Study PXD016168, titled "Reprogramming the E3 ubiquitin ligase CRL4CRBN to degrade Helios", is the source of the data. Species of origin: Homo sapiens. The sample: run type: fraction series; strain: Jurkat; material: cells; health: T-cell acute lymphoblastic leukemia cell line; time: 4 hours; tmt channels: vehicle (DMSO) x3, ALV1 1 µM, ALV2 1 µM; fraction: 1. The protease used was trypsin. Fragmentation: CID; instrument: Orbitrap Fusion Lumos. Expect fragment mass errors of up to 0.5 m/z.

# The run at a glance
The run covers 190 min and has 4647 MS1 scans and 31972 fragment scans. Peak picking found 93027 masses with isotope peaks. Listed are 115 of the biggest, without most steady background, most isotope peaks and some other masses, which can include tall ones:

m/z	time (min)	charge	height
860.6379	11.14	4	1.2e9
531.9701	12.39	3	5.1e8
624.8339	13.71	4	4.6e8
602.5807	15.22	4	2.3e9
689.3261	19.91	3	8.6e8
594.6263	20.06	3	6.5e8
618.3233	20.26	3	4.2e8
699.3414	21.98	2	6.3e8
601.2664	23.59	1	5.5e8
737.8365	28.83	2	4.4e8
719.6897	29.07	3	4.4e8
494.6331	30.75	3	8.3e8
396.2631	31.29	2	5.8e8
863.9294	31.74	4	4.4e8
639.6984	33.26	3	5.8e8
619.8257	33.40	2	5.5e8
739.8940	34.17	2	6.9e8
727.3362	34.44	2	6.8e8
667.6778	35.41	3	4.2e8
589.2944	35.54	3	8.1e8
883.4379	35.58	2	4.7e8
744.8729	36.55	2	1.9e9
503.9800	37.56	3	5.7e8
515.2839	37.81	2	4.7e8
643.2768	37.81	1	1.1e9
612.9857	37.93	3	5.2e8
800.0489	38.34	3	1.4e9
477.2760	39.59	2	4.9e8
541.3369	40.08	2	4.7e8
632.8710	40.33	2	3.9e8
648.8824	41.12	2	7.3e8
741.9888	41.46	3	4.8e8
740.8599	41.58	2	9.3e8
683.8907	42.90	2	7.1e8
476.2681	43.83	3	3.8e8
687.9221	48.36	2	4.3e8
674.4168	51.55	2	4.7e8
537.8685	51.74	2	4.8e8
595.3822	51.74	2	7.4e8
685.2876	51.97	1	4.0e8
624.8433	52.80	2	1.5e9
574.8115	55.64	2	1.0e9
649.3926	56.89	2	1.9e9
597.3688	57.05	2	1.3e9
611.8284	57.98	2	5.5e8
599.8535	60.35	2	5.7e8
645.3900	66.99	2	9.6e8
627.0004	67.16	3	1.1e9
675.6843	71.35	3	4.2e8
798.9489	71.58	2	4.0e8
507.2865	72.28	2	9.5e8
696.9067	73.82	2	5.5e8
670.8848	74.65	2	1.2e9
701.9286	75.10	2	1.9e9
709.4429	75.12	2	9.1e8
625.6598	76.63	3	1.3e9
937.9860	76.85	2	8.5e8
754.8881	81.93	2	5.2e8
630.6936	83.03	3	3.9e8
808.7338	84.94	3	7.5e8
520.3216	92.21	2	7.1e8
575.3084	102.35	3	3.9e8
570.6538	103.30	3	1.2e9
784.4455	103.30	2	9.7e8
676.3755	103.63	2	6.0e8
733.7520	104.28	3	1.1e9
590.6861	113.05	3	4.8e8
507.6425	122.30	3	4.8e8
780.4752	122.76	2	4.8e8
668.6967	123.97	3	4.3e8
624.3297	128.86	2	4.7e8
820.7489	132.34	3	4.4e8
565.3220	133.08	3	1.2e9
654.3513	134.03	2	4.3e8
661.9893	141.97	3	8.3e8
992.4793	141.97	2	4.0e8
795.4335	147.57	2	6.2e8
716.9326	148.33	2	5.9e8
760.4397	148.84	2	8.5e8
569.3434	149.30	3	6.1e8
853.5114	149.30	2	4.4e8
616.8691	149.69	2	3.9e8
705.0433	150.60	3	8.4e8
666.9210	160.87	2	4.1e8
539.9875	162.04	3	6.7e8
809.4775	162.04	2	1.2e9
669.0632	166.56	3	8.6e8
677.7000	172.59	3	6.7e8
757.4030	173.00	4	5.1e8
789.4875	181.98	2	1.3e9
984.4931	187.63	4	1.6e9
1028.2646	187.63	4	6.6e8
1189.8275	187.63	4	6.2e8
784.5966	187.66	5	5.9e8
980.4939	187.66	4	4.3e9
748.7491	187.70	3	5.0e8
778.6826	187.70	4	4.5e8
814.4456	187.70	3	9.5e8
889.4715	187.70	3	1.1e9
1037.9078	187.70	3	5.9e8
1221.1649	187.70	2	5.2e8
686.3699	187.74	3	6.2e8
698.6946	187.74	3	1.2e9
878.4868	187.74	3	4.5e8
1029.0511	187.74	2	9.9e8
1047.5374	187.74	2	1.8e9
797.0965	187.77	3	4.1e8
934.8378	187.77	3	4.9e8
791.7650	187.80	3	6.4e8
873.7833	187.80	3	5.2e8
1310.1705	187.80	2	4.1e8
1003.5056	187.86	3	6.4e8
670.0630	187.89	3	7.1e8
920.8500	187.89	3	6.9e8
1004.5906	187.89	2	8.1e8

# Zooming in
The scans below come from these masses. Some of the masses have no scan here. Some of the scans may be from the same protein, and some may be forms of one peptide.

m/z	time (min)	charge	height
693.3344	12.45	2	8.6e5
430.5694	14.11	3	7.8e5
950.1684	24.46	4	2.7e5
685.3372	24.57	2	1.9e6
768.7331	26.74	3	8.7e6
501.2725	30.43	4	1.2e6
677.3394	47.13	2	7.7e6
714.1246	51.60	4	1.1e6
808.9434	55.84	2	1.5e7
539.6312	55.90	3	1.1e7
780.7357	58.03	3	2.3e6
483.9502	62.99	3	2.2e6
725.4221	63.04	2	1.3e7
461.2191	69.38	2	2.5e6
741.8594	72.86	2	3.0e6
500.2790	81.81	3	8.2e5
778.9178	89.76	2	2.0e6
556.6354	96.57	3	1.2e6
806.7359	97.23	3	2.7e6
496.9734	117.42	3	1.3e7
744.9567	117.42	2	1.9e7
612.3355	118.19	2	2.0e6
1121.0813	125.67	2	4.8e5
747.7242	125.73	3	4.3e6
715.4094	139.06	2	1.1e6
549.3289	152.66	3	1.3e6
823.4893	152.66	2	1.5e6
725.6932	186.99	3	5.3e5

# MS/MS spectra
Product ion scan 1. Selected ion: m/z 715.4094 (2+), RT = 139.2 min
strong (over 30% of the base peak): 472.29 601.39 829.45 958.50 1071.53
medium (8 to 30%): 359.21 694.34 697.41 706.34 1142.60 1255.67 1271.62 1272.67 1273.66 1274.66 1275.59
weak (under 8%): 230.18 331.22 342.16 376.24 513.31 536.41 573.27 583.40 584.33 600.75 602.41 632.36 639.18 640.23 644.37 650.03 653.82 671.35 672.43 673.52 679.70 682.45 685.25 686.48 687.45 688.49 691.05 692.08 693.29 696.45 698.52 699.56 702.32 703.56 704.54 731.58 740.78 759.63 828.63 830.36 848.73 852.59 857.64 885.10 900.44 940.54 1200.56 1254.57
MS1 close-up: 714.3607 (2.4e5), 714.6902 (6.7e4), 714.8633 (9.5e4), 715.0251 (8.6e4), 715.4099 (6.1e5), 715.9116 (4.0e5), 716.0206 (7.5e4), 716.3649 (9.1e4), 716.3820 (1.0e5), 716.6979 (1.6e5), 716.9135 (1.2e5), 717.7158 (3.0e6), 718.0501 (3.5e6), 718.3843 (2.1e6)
Call: [TMT6plex]-ELELDELALR
Conf.: almost certain
Annotation:
a1: 331.22
y3-NH3: 342.16
b1 or y3: 359.21
y4 or b2: 472.29
a3: 573.27
y5: 601.39
y5 M+1: 602.41
a4: 686.48
b4-H2O: 696.45
b4-NH3: 697.41
b4-NH3 M+1: 698.52
prec-H2O^2+: 706.34
y7: 829.45
y7 M+1: 830.36
y8: 958.50
y9 or b7: 1071.53
b8: 1142.60
b9: 1255.67

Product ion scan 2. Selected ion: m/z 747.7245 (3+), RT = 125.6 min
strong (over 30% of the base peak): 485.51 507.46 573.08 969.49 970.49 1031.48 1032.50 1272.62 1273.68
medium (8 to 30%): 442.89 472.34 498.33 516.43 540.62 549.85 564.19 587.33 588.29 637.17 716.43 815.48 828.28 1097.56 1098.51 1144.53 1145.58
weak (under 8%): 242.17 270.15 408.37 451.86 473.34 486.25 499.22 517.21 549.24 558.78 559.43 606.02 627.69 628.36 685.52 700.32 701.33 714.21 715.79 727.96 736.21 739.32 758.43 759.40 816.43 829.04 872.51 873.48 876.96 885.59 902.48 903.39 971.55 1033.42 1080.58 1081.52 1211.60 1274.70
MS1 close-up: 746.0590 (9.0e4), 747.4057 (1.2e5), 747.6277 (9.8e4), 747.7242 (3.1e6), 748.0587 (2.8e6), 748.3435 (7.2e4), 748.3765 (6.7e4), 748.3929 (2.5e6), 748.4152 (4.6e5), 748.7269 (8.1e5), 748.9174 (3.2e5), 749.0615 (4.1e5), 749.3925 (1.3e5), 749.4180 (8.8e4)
Call: [TMT6plex]-LTEGQGSEIQPGDLDPLSR
Conf.: almost certain
Annotation:
y4: 472.34
y4 M+1: 473.34
y9^2+: 485.51
b8^2+: 516.43
y10-H2O^2+ or y10-NH3^2+: 540.62
y10^2+: 549.24
b9^2+: 573.08
y5: 587.33
y11^2+: 606.02
b10^2+: 637.17
b11^2+: 685.52
y6: 700.32
b5: 758.43
b5 M+1: 759.40
b6 or y7: 815.48
b14^2+: 828.28
y8: 872.51
b7: 902.48
b7 M+1: 903.39
y9: 969.49
b8: 1031.48
b8 M+1: 1032.50
y10: 1097.56
b9: 1144.53
b10: 1272.62

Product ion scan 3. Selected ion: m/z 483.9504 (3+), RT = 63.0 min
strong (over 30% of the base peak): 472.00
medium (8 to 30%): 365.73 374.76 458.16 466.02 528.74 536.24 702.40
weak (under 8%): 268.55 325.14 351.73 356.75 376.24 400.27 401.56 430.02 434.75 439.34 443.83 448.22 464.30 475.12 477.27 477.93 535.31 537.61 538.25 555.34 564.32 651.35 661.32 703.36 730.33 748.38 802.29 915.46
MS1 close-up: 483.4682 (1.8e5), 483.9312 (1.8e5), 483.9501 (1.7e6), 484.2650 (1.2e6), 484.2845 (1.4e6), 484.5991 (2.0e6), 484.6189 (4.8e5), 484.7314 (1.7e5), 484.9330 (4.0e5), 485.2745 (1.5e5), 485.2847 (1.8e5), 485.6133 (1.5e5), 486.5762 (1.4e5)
Call: [TMT6plex]-EPVFPSSTK[TMT6plex]
Conf.: almost certain
Annotation:
y5-H2O^2+: 365.73
y5^2+: 374.76
y1: 376.24
b5^2+: 400.27
b6^2+: 443.83
y6^2+: 448.22
y2: 477.27
b8-H2O^2+: 528.74
b3: 555.34
y3: 564.32
y4: 651.35
b4: 702.40
b4 M+1: 703.36
y5: 748.38

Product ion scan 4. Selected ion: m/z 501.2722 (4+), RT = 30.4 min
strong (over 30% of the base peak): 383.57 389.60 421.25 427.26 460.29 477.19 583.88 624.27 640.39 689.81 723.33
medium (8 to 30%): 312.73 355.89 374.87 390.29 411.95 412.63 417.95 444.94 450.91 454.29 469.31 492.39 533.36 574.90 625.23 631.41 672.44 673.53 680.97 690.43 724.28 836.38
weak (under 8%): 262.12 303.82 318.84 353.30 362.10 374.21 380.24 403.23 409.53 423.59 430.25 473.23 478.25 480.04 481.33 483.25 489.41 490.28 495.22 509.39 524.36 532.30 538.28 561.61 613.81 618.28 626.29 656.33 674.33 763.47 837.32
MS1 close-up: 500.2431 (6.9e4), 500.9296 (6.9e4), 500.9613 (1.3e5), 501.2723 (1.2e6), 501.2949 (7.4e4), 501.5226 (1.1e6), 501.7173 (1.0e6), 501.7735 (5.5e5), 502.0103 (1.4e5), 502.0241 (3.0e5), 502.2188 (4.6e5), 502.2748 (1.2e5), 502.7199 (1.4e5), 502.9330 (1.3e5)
Call: [TMT6plex]-LRDEGHQTLVFSQSR
Conf.: almost certain
Annotation:
y2: 262.12
y5^2+: 312.73
b8^3+: 389.60
y3: 390.29
b9^3+: 427.26
y8^2+ or b6^2+: 469.31
y4: 477.19
y4 M+1: 478.25
b2-H2O: 481.33
y9^2+ or b7^2+: 533.36
b8^2+: 583.88
y5: 624.27
y5 M+1: 625.23
b9-H2O^2+: 631.41
b9^2+: 640.39
b10-H2O^2+: 680.97
b10^2+: 689.81
y6: 723.33
y6 M+1: 724.28
b11^2+: 763.47
y7: 836.38
y7 M+1: 837.32

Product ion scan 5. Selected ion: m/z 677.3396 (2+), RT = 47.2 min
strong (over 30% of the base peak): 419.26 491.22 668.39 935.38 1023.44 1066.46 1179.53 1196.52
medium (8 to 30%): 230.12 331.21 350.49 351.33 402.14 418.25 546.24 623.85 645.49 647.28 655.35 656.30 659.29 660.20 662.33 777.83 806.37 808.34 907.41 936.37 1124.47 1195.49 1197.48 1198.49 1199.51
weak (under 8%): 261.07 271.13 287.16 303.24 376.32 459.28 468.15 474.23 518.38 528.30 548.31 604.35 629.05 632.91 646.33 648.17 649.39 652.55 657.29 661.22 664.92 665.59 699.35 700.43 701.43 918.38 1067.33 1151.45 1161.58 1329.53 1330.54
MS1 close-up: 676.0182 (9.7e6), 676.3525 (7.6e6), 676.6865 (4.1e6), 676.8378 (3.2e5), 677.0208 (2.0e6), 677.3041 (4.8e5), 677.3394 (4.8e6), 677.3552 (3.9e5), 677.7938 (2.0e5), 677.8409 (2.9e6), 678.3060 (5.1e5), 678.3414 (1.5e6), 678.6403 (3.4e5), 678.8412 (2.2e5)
Call: [TMT6plex]-TSQEMEMLR
Conf.: almost certain
Annotation:
y2-NH3: 271.13
a1: 303.24
b1: 331.21
y3-NH3: 402.14
b2: 418.25
y3: 419.26
a3: 518.38
b3-H2O: 528.30
b3: 546.24
y4: 548.31
y5-NH3: 662.33
prec-H2O^2+: 668.39
b5: 806.37
y6: 808.34
a6: 907.41
b6: 935.38
y7: 936.37
y8: 1023.44
b7: 1066.46
b7 M+1: 1067.33
a8: 1151.45
b8-H2O: 1161.58
b8: 1179.53

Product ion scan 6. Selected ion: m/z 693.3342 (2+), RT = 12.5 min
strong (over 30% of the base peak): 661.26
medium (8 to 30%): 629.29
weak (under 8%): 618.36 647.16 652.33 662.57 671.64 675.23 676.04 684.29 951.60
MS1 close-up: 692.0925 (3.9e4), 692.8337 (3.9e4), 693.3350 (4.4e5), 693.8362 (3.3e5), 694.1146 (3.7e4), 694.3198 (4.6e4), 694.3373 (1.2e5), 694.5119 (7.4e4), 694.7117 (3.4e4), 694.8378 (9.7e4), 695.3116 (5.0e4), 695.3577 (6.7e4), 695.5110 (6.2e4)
Call: [TMT6plex]-TSQEM[Oxidation]EM[Oxidation]LR
Conf.: highly likely
Annotation:
b4: 675.23
b4 M+1: 676.04
prec-H2O^2+: 684.29

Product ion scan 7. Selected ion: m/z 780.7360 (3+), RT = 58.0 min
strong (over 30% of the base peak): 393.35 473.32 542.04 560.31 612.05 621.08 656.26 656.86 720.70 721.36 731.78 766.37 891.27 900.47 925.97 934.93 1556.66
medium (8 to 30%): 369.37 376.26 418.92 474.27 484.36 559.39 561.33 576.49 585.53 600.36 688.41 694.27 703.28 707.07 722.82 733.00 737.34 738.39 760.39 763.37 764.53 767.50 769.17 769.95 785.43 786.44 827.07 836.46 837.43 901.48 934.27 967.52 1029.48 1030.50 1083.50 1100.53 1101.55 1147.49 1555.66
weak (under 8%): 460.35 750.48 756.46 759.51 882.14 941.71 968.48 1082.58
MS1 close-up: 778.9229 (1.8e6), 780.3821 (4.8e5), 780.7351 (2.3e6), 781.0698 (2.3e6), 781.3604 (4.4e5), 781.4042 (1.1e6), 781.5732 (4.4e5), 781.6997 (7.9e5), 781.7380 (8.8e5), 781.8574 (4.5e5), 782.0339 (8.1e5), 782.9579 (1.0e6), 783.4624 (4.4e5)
Call: [TMT6plex]-QLEHVMDSAAEDPQSPK[TMT6plex]
Conf.: almost certain
Annotation:
b4^2+: 369.37
y1: 376.26
y5^2+: 393.35
b5^2+: 418.92
y2: 473.32
y2 M+1: 474.27
b6^2+: 484.36
y3: 560.31
y3 M+1: 561.33
b8-H2O^2+: 576.49
b8^2+: 585.53
b3: 600.36
b9^2+: 621.08
b10^2+: 656.26
y4: 688.41
b11^2+: 720.70
b4: 737.34
y5: 785.43
b13^2+: 827.07
b5: 836.46
b5 M+1: 837.43
b14-H2O^2+: 882.14
b14^2+: 891.27
y6: 900.47
b15^2+: 934.93
b6: 967.52
b6 M+1: 968.48
y7: 1029.48
y7 M+1: 1030.50
y8-NH3: 1083.50
y8: 1100.53
y8 M+1: 1101.55
b12: 1555.66

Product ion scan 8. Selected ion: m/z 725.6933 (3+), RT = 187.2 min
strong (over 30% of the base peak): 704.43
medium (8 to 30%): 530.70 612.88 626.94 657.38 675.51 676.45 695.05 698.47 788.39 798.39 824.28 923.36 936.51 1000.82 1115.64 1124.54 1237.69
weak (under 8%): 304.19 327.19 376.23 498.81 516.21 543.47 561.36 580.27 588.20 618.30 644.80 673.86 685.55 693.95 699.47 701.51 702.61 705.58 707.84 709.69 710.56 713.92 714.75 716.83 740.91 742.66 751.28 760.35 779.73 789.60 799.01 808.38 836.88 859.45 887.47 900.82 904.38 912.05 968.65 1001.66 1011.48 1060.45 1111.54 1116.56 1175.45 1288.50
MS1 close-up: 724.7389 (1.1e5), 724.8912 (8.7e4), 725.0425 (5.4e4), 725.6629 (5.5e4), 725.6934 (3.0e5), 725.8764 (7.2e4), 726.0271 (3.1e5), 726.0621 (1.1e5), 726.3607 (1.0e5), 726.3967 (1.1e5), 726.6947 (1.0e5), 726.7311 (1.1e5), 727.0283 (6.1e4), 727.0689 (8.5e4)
Call: [TMT6plex]-SLINMVLDHVEDM[Oxidation]EER
Conf.: almost certain
Annotation:
y2: 304.19
y8^2+: 530.70
b3: 543.47
y4: 580.27
y9^2+: 588.20
b9^2+: 626.94
y10^2+: 644.80
b4: 657.38
b10^2+: 676.45
b11^2+: 740.91
b5: 788.39
b12^2+: 798.39
y6: 824.28
b6: 887.47
y7: 923.36
b14^2+: 936.51
b15^2+: 1000.82
y8: 1060.45
b8: 1115.64
b8 M+1: 1116.56
y9: 1175.45
y10: 1288.50

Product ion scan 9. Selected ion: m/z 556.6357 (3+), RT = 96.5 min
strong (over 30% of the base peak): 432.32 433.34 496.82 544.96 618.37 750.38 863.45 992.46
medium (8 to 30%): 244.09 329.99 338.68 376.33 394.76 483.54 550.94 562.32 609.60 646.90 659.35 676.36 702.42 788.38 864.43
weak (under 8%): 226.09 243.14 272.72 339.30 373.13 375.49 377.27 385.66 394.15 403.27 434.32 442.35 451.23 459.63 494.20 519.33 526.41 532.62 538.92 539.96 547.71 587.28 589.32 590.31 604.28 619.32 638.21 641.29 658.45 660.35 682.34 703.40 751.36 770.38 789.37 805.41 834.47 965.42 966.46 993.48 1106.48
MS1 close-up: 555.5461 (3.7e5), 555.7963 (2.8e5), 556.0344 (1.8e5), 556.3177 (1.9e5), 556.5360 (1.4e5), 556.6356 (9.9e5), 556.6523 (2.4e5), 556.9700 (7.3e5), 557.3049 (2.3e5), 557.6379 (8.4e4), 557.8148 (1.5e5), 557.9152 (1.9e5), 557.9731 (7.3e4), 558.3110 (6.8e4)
Call: [TMT6plex]-LDEYLENEGK[TMT6plex]
Conf.: almost certain
Annotation:
y4^2+: 338.68
y1: 376.33
y1 M+1: 377.27
y5^2+: 403.27
b5^2+: 432.32
y2: 433.34
y2 M+1: 434.32
b6^2+: 496.82
b7-H2O^2+: 544.96
prec-H2O^3+: 550.94
y3: 562.32
b3: 587.28
b8^2+: 618.37
b9^2+: 646.90
y4-H2O: 658.45
y4-NH3: 659.35
y4-NH3 M+1: 660.35
y4: 676.36
b4: 750.38
b4 M+1: 751.36
y5-NH3: 788.38
y5-NH3 M+1: 789.37
y5: 805.41
b5: 863.45
b5 M+1: 864.43
b6: 992.46
b6 M+1: 993.48
b7: 1106.48

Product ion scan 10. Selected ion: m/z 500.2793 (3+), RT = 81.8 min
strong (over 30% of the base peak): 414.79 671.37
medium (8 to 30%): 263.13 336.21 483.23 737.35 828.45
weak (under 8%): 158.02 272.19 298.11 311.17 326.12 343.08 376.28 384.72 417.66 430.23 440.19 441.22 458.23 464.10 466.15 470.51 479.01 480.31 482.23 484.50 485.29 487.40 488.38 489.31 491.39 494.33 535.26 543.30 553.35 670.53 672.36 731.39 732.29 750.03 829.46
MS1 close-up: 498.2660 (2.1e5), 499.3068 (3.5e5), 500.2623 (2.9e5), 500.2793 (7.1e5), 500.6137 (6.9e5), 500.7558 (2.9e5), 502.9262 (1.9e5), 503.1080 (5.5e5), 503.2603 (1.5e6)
Call: [TMT6plex]-EALQPPGFPSAR
Conf.: highly likely
Annotation:
b3-H2O^2+: 263.13
b4^2+: 336.21
b5^2+: 384.72
y8^2+: 414.79
y9^2+: 479.01
prec-H2O^3+: 494.33
b3: 543.30
b4: 671.37
b4 M+1: 672.36
y7: 731.39
y7 M+1: 732.29
y8: 828.45
y8 M+1: 829.46

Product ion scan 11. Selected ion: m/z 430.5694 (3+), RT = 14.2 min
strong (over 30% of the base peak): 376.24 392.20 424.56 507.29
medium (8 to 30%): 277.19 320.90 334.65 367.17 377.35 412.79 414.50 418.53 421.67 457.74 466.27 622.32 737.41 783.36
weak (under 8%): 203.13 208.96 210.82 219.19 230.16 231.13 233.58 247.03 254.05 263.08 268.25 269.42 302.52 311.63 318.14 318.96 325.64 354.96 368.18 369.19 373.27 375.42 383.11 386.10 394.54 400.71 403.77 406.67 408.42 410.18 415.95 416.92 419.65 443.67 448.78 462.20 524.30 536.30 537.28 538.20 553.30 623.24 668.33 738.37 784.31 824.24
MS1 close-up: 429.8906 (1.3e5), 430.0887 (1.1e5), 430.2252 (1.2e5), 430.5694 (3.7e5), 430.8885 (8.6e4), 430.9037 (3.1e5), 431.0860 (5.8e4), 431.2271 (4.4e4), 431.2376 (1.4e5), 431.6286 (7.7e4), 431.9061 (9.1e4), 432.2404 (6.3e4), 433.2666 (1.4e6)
Call: [TMT6plex]-HVSDDMK[TMT6plex]
Conf.: almost certain
Annotation:
b3^2+: 277.19
y3^2+: 311.63
b4^2+: 334.65
b1: 367.17
b1 M+1: 368.18
y1: 376.24
y1 M+1: 377.35
b5^2+: 392.20
y5^2+: 412.79
prec-H2O^3+: 424.56
b6^2+: 457.74
y6^2+: 462.20
b2: 466.27
y2: 507.29
b3: 553.30
y3: 622.32
y3 M+1: 623.24
b4: 668.33
y4: 737.41
y4 M+1: 738.37
b5: 783.36
b5 M+1: 784.31

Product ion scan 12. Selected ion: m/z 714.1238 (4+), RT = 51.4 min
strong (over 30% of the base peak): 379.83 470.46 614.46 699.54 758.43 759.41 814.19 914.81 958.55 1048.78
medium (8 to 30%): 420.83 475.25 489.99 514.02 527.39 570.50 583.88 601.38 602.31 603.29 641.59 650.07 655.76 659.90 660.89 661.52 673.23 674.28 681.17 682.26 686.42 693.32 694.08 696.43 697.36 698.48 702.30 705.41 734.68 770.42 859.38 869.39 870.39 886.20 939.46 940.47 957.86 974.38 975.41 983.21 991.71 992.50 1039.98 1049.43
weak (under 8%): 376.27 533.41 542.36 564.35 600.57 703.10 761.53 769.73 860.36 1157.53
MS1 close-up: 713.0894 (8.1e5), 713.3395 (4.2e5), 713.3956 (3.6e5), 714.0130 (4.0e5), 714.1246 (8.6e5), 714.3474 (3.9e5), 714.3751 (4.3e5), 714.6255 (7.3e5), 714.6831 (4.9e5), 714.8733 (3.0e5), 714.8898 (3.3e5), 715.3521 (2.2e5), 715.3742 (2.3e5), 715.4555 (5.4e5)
Call: [TMT6plex]-TGSPGGPGVSGGSPAGGAGGGSSGLPPSTK[TMT6plex]
Conf.: highly likely
Annotation:
y1: 376.27
y5^2+: 379.83
b9^2+: 470.46
b3: 475.25
b11^2+: 542.36
y3: 564.35
b13^2+: 614.46
y4: 661.52
b6: 686.42
y5: 758.43
y5 M+1: 759.41
y17^2+: 814.19
y19^2+: 886.20
y20^2+: 914.81
b9: 939.46
b9 M+1: 940.47
y21^2+: 957.86
b25^2+: 1048.78

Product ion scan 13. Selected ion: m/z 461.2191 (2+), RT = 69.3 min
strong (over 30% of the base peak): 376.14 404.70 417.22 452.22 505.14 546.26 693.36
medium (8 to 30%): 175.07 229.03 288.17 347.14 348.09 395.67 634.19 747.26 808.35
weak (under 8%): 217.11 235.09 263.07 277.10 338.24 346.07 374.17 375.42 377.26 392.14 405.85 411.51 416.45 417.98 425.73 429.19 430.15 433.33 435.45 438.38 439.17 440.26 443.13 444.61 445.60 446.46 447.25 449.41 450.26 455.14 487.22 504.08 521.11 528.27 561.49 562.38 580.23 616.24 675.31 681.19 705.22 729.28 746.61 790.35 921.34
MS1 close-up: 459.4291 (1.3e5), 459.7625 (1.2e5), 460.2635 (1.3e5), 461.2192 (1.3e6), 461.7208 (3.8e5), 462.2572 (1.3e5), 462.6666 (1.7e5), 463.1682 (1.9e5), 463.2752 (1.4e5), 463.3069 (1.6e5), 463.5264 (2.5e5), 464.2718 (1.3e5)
Call: [Acetyl]-ADFEELR
Conf.: about even
Alternatives: [Acetyl]-ADFEEIR, about even
These differ only by I and L, which have the same mass.
Annotation, assuming the first:
y1: 175.07
b2: 229.03
y2: 288.17
y5^2+: 347.14
b3: 376.14
b3 M+1: 377.26
y6-H2O^2+: 395.67
y6^2+: 404.70
y3: 417.22
prec-H2O^2+: 452.22
b4-H2O: 487.22
b4: 505.14
y4: 546.26
b5-H2O: 616.24
b5: 634.19
y5: 693.36
b6-H2O: 729.28
b6: 747.26
y6-H2O: 790.35
y6: 808.35

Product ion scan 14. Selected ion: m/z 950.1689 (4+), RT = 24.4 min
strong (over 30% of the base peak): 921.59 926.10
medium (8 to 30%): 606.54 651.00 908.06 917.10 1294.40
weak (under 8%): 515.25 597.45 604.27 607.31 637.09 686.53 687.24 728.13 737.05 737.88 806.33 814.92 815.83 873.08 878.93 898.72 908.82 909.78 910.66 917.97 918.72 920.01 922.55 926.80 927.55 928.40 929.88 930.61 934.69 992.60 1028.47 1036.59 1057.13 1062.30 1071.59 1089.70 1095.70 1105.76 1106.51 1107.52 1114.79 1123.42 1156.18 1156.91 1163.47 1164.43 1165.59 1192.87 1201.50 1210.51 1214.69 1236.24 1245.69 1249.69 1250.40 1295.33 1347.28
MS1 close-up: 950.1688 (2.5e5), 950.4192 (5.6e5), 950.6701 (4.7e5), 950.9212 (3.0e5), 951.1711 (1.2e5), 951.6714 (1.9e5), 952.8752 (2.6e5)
Call: [TMT6plex]-SDTATGGESAGHATSS[Phospho]QEPSGC[Carbamidomethyl]SDQRPAEDLNIR
Conf.: about even
Alternatives: [TMT6plex]-SDTATGGESAGHATS[Phospho]SQEPSGC[Carbamidomethyl]SDQRPAEDLNIR, less likely; [TMT6plex]-SDTATGGESAGHAT[Phospho]SSQEPSGC[Carbamidomethyl]SDQRPAEDLNIR, less likely
The site of the modification is ambiguous.
Annotation, assuming the first:
b4: 604.27
y10^2+: 606.54
b12^2+: 651.00
b16-H3PO4^2+: 814.92
y16^2+: 908.06
y25^3+: 921.59
prec-H3PO4^4+: 926.10
y8: 927.55
y8 M+1: 928.40
y18^2+: 1036.59
b10: 1106.51
b10 M+1: 1107.52
y22^2+: 1249.69
b24^2+: 1294.40

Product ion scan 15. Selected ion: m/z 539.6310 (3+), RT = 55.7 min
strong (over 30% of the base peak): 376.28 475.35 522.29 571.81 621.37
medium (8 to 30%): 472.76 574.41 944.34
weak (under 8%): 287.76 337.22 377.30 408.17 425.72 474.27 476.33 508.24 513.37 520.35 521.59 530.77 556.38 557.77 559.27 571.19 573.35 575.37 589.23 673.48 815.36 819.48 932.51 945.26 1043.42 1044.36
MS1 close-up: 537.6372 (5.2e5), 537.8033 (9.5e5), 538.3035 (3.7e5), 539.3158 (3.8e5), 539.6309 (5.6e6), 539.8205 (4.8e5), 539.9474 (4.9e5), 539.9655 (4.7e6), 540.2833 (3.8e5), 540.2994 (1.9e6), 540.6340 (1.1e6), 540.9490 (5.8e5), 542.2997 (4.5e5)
Call: [TMT6plex]-DDEPEEVVVK[TMT6plex]
Conf.: almost certain
Annotation:
y3^2+: 287.76
y1: 376.28
y1 M+1: 377.30
b6^2+: 472.76
y2: 475.35
y2 M+1: 476.33
b7^2+: 522.29
y3-H2O: 556.38
b8^2+: 571.81
y3: 574.41
y3 M+1: 575.37
b9^2+: 621.37
b5: 815.36
b6: 944.34
b6 M+1: 945.26
b7: 1043.42
b7 M+1: 1044.36

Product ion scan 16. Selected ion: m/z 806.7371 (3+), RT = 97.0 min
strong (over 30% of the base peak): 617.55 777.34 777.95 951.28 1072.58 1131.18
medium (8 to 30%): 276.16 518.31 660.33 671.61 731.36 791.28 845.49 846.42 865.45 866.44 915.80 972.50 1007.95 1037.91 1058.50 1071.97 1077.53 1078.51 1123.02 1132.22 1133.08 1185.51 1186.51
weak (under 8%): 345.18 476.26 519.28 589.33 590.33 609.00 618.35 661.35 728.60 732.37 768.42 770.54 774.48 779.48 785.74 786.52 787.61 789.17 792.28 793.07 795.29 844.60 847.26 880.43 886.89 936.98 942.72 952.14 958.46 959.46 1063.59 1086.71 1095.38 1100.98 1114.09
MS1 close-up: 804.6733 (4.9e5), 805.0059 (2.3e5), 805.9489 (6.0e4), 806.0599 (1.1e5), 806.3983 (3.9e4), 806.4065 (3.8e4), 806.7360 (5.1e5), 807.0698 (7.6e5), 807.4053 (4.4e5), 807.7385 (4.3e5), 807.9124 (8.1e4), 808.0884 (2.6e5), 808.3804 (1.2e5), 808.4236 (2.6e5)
Call: [TMT6plex]-DMLAANPQDRPDAFELETR
Conf.: almost certain
Annotation:
y2: 276.16
b1: 345.18
b2: 476.26
y4: 518.31
y4 M+1: 519.28
b3: 589.33
b3 M+1: 590.33
y10^2+: 617.55
b4: 660.33
b4 M+1: 661.35
b10^2+: 671.61
b5: 731.36
b5 M+1: 732.37
b12-H2O^2+: 768.42
b12^2+: 777.34
y13^2+: 787.61
y14^2+: 844.60
b6: 845.49
b6 M+1: 846.42
y7: 865.45
y16^2+: 915.80
b15^2+: 951.28
b16^2+: 1007.95
y18^2+: 1037.91
b17^2+: 1071.97
y9: 1077.53
y9 M+1: 1078.51
b18^2+: 1123.02
b9: 1185.51

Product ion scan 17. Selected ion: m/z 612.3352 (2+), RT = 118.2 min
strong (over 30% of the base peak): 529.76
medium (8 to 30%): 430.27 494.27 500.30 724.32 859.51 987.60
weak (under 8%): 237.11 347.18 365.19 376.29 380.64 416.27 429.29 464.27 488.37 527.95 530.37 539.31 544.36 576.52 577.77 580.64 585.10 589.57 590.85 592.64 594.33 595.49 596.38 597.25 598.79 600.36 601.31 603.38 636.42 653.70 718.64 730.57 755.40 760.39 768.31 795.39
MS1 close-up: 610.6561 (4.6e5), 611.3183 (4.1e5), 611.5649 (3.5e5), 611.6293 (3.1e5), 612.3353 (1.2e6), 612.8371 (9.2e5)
Call: [TMT6plex]-AGAAPYVQAF
Conf.: almost certain
Annotation:
y2: 237.11
y3-H2O: 347.18
y3: 365.19
y4: 464.27
b4: 500.30
prec-H2O^2+: 603.38
y6: 724.32
b6: 760.39
b7: 859.51
b8: 987.60

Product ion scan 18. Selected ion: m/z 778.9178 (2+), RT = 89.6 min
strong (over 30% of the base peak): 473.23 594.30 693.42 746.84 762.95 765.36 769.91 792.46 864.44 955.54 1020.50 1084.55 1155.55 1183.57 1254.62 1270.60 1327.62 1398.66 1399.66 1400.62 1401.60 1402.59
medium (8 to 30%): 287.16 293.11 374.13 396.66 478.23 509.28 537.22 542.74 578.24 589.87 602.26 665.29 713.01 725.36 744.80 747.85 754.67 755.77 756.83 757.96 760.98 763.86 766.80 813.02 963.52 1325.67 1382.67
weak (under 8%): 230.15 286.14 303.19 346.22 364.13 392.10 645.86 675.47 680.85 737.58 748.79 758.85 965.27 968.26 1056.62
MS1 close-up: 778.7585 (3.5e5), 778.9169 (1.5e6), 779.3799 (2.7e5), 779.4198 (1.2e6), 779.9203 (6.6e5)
Call: [TMT6plex]-GSYGVVYEAVAGR
Conf.: almost certain
Annotation:
y3-NH3: 286.14
b1: 287.16
y3: 303.19
a2: 346.22
b2: 374.13
y5: 473.23
a3: 509.28
b3: 537.22
b4: 594.30
y6: 602.26
a5: 665.29
b5-H2O: 675.47
b5: 693.42
y7: 765.36
prec-H2O^2+: 769.91
b6: 792.46
y8: 864.44
b7: 955.54
y9: 963.52
y10: 1020.50
a8: 1056.62
b8: 1084.55
b9: 1155.55
y11: 1183.57
b10: 1254.62
y12: 1270.60
b11: 1325.67
b12: 1382.67

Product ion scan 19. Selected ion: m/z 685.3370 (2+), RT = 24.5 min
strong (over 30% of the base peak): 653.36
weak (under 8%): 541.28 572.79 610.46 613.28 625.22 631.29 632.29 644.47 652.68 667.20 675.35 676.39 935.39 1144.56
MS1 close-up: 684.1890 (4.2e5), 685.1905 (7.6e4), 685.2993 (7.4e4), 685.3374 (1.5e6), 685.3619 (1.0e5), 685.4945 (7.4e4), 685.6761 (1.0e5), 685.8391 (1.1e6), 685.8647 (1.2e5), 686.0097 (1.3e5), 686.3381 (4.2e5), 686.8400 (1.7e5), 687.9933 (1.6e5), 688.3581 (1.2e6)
Call: [TMT6plex]-TSQEMEM[Oxidation]LR
Conf.: more likely than not
Alternatives: [TMT6plex]-TSQEM[Oxidation]EMLR, less likely
The site of the modification is ambiguous.
Annotation, assuming the first:
b4: 675.35
prec-H2O^2+: 676.39

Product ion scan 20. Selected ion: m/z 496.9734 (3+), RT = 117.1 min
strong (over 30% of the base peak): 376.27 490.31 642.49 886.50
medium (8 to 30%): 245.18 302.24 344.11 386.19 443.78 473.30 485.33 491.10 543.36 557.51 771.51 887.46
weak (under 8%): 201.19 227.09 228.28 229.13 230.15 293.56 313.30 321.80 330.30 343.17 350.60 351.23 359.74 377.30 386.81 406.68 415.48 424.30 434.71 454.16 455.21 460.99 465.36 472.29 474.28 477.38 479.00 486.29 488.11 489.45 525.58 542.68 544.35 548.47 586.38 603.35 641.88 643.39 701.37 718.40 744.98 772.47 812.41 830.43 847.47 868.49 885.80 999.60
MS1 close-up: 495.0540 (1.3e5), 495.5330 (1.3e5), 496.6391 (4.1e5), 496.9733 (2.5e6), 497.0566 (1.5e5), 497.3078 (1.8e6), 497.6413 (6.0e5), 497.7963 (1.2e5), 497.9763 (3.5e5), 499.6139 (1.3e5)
Call: [TMT6plex]-RVTGWGNLK[TMT6plex]
Conf.: almost certain
Annotation:
y2^2+: 245.18
y3^2+: 302.24
y1: 376.27
y1 M+1: 377.30
b1: 386.19
b6^2+: 443.78
y2-NH3: 472.29
b2: 485.33
b2 M+1: 486.29
y2: 489.45
y8-H2O^2+: 543.36
b8^2+: 557.51
y3: 603.35
b6: 886.50
b6 M+1: 887.46

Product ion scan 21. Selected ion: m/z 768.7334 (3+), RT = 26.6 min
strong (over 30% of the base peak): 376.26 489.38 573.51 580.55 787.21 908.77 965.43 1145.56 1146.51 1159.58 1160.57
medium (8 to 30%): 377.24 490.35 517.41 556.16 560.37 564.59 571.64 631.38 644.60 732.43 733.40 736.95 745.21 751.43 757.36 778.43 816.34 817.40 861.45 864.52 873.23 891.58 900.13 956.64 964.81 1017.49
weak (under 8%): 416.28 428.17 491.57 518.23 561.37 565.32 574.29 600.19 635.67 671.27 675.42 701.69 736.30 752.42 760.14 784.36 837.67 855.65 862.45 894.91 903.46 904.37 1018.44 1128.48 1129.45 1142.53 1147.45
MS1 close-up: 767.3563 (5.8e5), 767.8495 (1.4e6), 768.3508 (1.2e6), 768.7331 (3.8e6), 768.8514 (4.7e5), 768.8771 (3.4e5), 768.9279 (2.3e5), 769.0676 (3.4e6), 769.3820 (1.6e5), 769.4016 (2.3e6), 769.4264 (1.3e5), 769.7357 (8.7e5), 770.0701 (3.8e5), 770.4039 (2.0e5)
Call: [TMT6plex]-SVTNGQSNQPSNEGDAIK[TMT6plex]
Conf.: almost certain
Annotation:
y1: 376.26
y1 M+1: 377.24
b2: 416.28
y2: 489.38
y2 M+1: 490.35
b3: 517.41
b3 M+1: 518.23
y3: 560.37
y3 M+1: 561.37
b9^2+: 573.51
y9^2+: 580.55
b4: 631.38
y10^2+: 644.60
b5-NH3: 671.27
y4: 675.42
y5: 732.43
y5 M+1: 733.40
y12^2+: 745.21
b13^2+: 787.21
b6: 816.34
b6 M+1: 817.40
y6: 861.45
y6 M+1: 862.45
b15^2+: 873.23
b7: 903.46
b7 M+1: 904.37
b16^2+: 908.77
b17^2+: 965.43
b8: 1017.49
b8 M+1: 1018.44
y9-NH3: 1142.53
b9: 1145.56
y9: 1159.58

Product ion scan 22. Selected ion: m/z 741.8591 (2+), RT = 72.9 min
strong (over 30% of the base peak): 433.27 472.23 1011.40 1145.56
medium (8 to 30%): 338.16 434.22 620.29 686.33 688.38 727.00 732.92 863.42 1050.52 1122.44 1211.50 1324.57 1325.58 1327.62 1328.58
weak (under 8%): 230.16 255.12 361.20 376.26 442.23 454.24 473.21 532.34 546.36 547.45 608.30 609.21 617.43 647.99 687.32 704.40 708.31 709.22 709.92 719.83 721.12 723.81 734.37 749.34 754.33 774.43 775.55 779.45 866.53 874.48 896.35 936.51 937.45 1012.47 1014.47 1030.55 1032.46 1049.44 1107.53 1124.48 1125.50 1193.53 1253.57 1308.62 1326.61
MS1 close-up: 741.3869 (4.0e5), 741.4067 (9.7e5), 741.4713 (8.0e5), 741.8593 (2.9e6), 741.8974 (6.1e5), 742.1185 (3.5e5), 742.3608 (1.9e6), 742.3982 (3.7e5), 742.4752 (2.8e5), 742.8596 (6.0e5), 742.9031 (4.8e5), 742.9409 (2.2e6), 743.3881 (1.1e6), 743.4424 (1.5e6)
Call: [TMT6plex]-MGSDEFDISPR
Conf.: almost certain
Annotation:
y2-NH3: 255.12
b1: 361.20
y4-H2O: 454.24
y4: 472.23
y4 M+1: 473.21
b4: 620.29
prec-H2O^2+: 732.92
y6: 734.37
b5: 749.34
y7: 863.42
b6: 896.35
b7: 1011.40
b7 M+1: 1012.47
y10: 1122.44
b8: 1124.48
b8 M+1: 1125.50
b9-H2O: 1193.53
b9: 1211.50
b10: 1308.62

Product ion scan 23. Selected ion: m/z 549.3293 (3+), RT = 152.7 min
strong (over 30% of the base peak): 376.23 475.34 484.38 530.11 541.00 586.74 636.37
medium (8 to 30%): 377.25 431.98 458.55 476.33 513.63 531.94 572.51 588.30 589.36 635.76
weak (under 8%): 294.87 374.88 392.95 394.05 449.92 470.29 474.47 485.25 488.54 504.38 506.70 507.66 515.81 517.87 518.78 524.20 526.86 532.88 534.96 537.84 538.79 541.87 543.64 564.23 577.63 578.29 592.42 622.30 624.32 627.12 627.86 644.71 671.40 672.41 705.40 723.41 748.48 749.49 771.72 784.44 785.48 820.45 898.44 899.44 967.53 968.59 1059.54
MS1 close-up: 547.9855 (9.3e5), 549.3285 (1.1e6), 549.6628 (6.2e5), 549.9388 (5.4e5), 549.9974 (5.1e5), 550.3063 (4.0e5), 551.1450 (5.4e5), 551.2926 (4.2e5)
Call: [TMT6plex]-IQEALNC[Carbamidomethyl]LVK[TMT6plex]
Conf.: almost certain
Annotation:
y1: 376.23
y1 M+1: 377.25
y5^2+: 431.98
y2: 475.34
y2 M+1: 476.33
b7^2+: 530.11
a3: 572.51
b8^2+: 586.74
y3 or y8^2+: 588.30
b9^2+: 635.76
b4: 671.40
y4: 748.48
b5: 784.44
b6: 898.44

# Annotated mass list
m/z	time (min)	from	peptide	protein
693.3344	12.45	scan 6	[TMT6plex]-TSQEM[Oxidation]EM[Oxidation]LR	KIF15
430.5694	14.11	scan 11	[TMT6plex]-HVSDDMK[TMT6plex]	CAP1
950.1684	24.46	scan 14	[TMT6plex]-SDTATGGESAGHATSS[Phospho]QEPSGC[Carbamidomethyl]SDQRPAEDLNIR (site uncertain)	UBXN4
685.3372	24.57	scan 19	[TMT6plex]-TSQEMEM[Oxidation]LR (site uncertain)	KIF15
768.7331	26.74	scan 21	[TMT6plex]-SVTNGQSNQPSNEGDAIK[TMT6plex]	KIF15
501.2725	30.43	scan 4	[TMT6plex]-LRDEGHQTLVFSQSR	ERCC6L
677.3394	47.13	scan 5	[TMT6plex]-TSQEMEMLR	KIF15
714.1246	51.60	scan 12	[TMT6plex]-TGSPGGPGVSGGSPAGGAGGGSSGLPPSTK[TMT6plex]	DYNC1LI1
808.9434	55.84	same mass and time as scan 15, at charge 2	[TMT6plex]-DDEPEEVVVK[TMT6plex]	ERCC6L
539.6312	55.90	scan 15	[TMT6plex]-DDEPEEVVVK[TMT6plex]	ERCC6L
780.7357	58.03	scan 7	[TMT6plex]-QLEHVMDSAAEDPQSPK[TMT6plex]	KIF15
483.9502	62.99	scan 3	[TMT6plex]-EPVFPSSTK[TMT6plex]	ERCC6L
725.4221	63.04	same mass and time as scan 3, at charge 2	[TMT6plex]-EPVFPSSTK[TMT6plex]	ERCC6L
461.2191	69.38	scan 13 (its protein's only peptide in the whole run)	[Acetyl]-ADFEELR (I or L uncertain)	DNHD1 (or a close relative) (rests on one peptide)
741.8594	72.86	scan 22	[TMT6plex]-MGSDEFDISPR	MGA
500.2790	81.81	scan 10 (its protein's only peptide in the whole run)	[TMT6plex]-EALQPPGFPSAR	IPO13 (rests on one peptide)
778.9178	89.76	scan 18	[TMT6plex]-GSYGVVYEAVAGR	STK35
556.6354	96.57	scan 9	[TMT6plex]-LDEYLENEGK[TMT6plex]	MGA
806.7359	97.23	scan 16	[TMT6plex]-DMLAANPQDRPDAFELETR	STK35
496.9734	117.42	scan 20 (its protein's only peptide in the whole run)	[TMT6plex]-RVTGWGNLK[TMT6plex]	F2 (rests on one peptide)
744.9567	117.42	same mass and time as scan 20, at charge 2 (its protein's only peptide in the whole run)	[TMT6plex]-RVTGWGNLK[TMT6plex]	F2 (rests on one peptide)
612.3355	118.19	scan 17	[TMT6plex]-AGAAPYVQAF	CAP1
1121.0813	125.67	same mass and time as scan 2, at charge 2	[TMT6plex]-LTEGQGSEIQPGDLDPLSR	MGA
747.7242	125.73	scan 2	[TMT6plex]-LTEGQGSEIQPGDLDPLSR	MGA
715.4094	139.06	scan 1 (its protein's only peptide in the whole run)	[TMT6plex]-ELELDELALR	ATM (rests on one peptide)
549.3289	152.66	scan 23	[TMT6plex]-IQEALNC[Carbamidomethyl]LVK[TMT6plex]	ERCC6L
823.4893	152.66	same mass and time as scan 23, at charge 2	[TMT6plex]-IQEALNC[Carbamidomethyl]LVK[TMT6plex]	ERCC6L
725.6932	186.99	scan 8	[TMT6plex]-SLINMVLDHVEDM[Oxidation]EER	ERCC6L

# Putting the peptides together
- Scans 2, 9 and 22: 3 peptides of MAX gene-associated protein (MGA, Q8IWI9). These scans cover residues 294-312, 827-836 and 2533-2543 of its 3065 residues.
- Scans 3, 4, 8, 15 and 23: 5 peptides of DNA excision repair protein ERCC-6-like (ERCC6L, Q2NKX8). These scans cover residues 472-486, 733-741, 1007-1016, 1098-1113 and 1216-1225 of its 1250 residues.
- Scans 5, 6, 7, 19 and 21: 3 peptides of Kinesin-like protein KIF15 (KIF15, Q9NS87). These scans cover residues 11-28, 1127-1143 and 1322-1330 of its 1388 residues.
- Scans 11 and 17: 2 peptides of Adenylyl cyclase-associated protein 1 (CAP1, Q01518). These scans cover residues 38-47 and 273-279 of its 475 residues.
- Scans 16 and 18: 2 peptides of Serine/threonine-protein kinase 35 (STK35, Q8TDR2). These scans cover residues 211-223 and 508-526 of its 534 residues.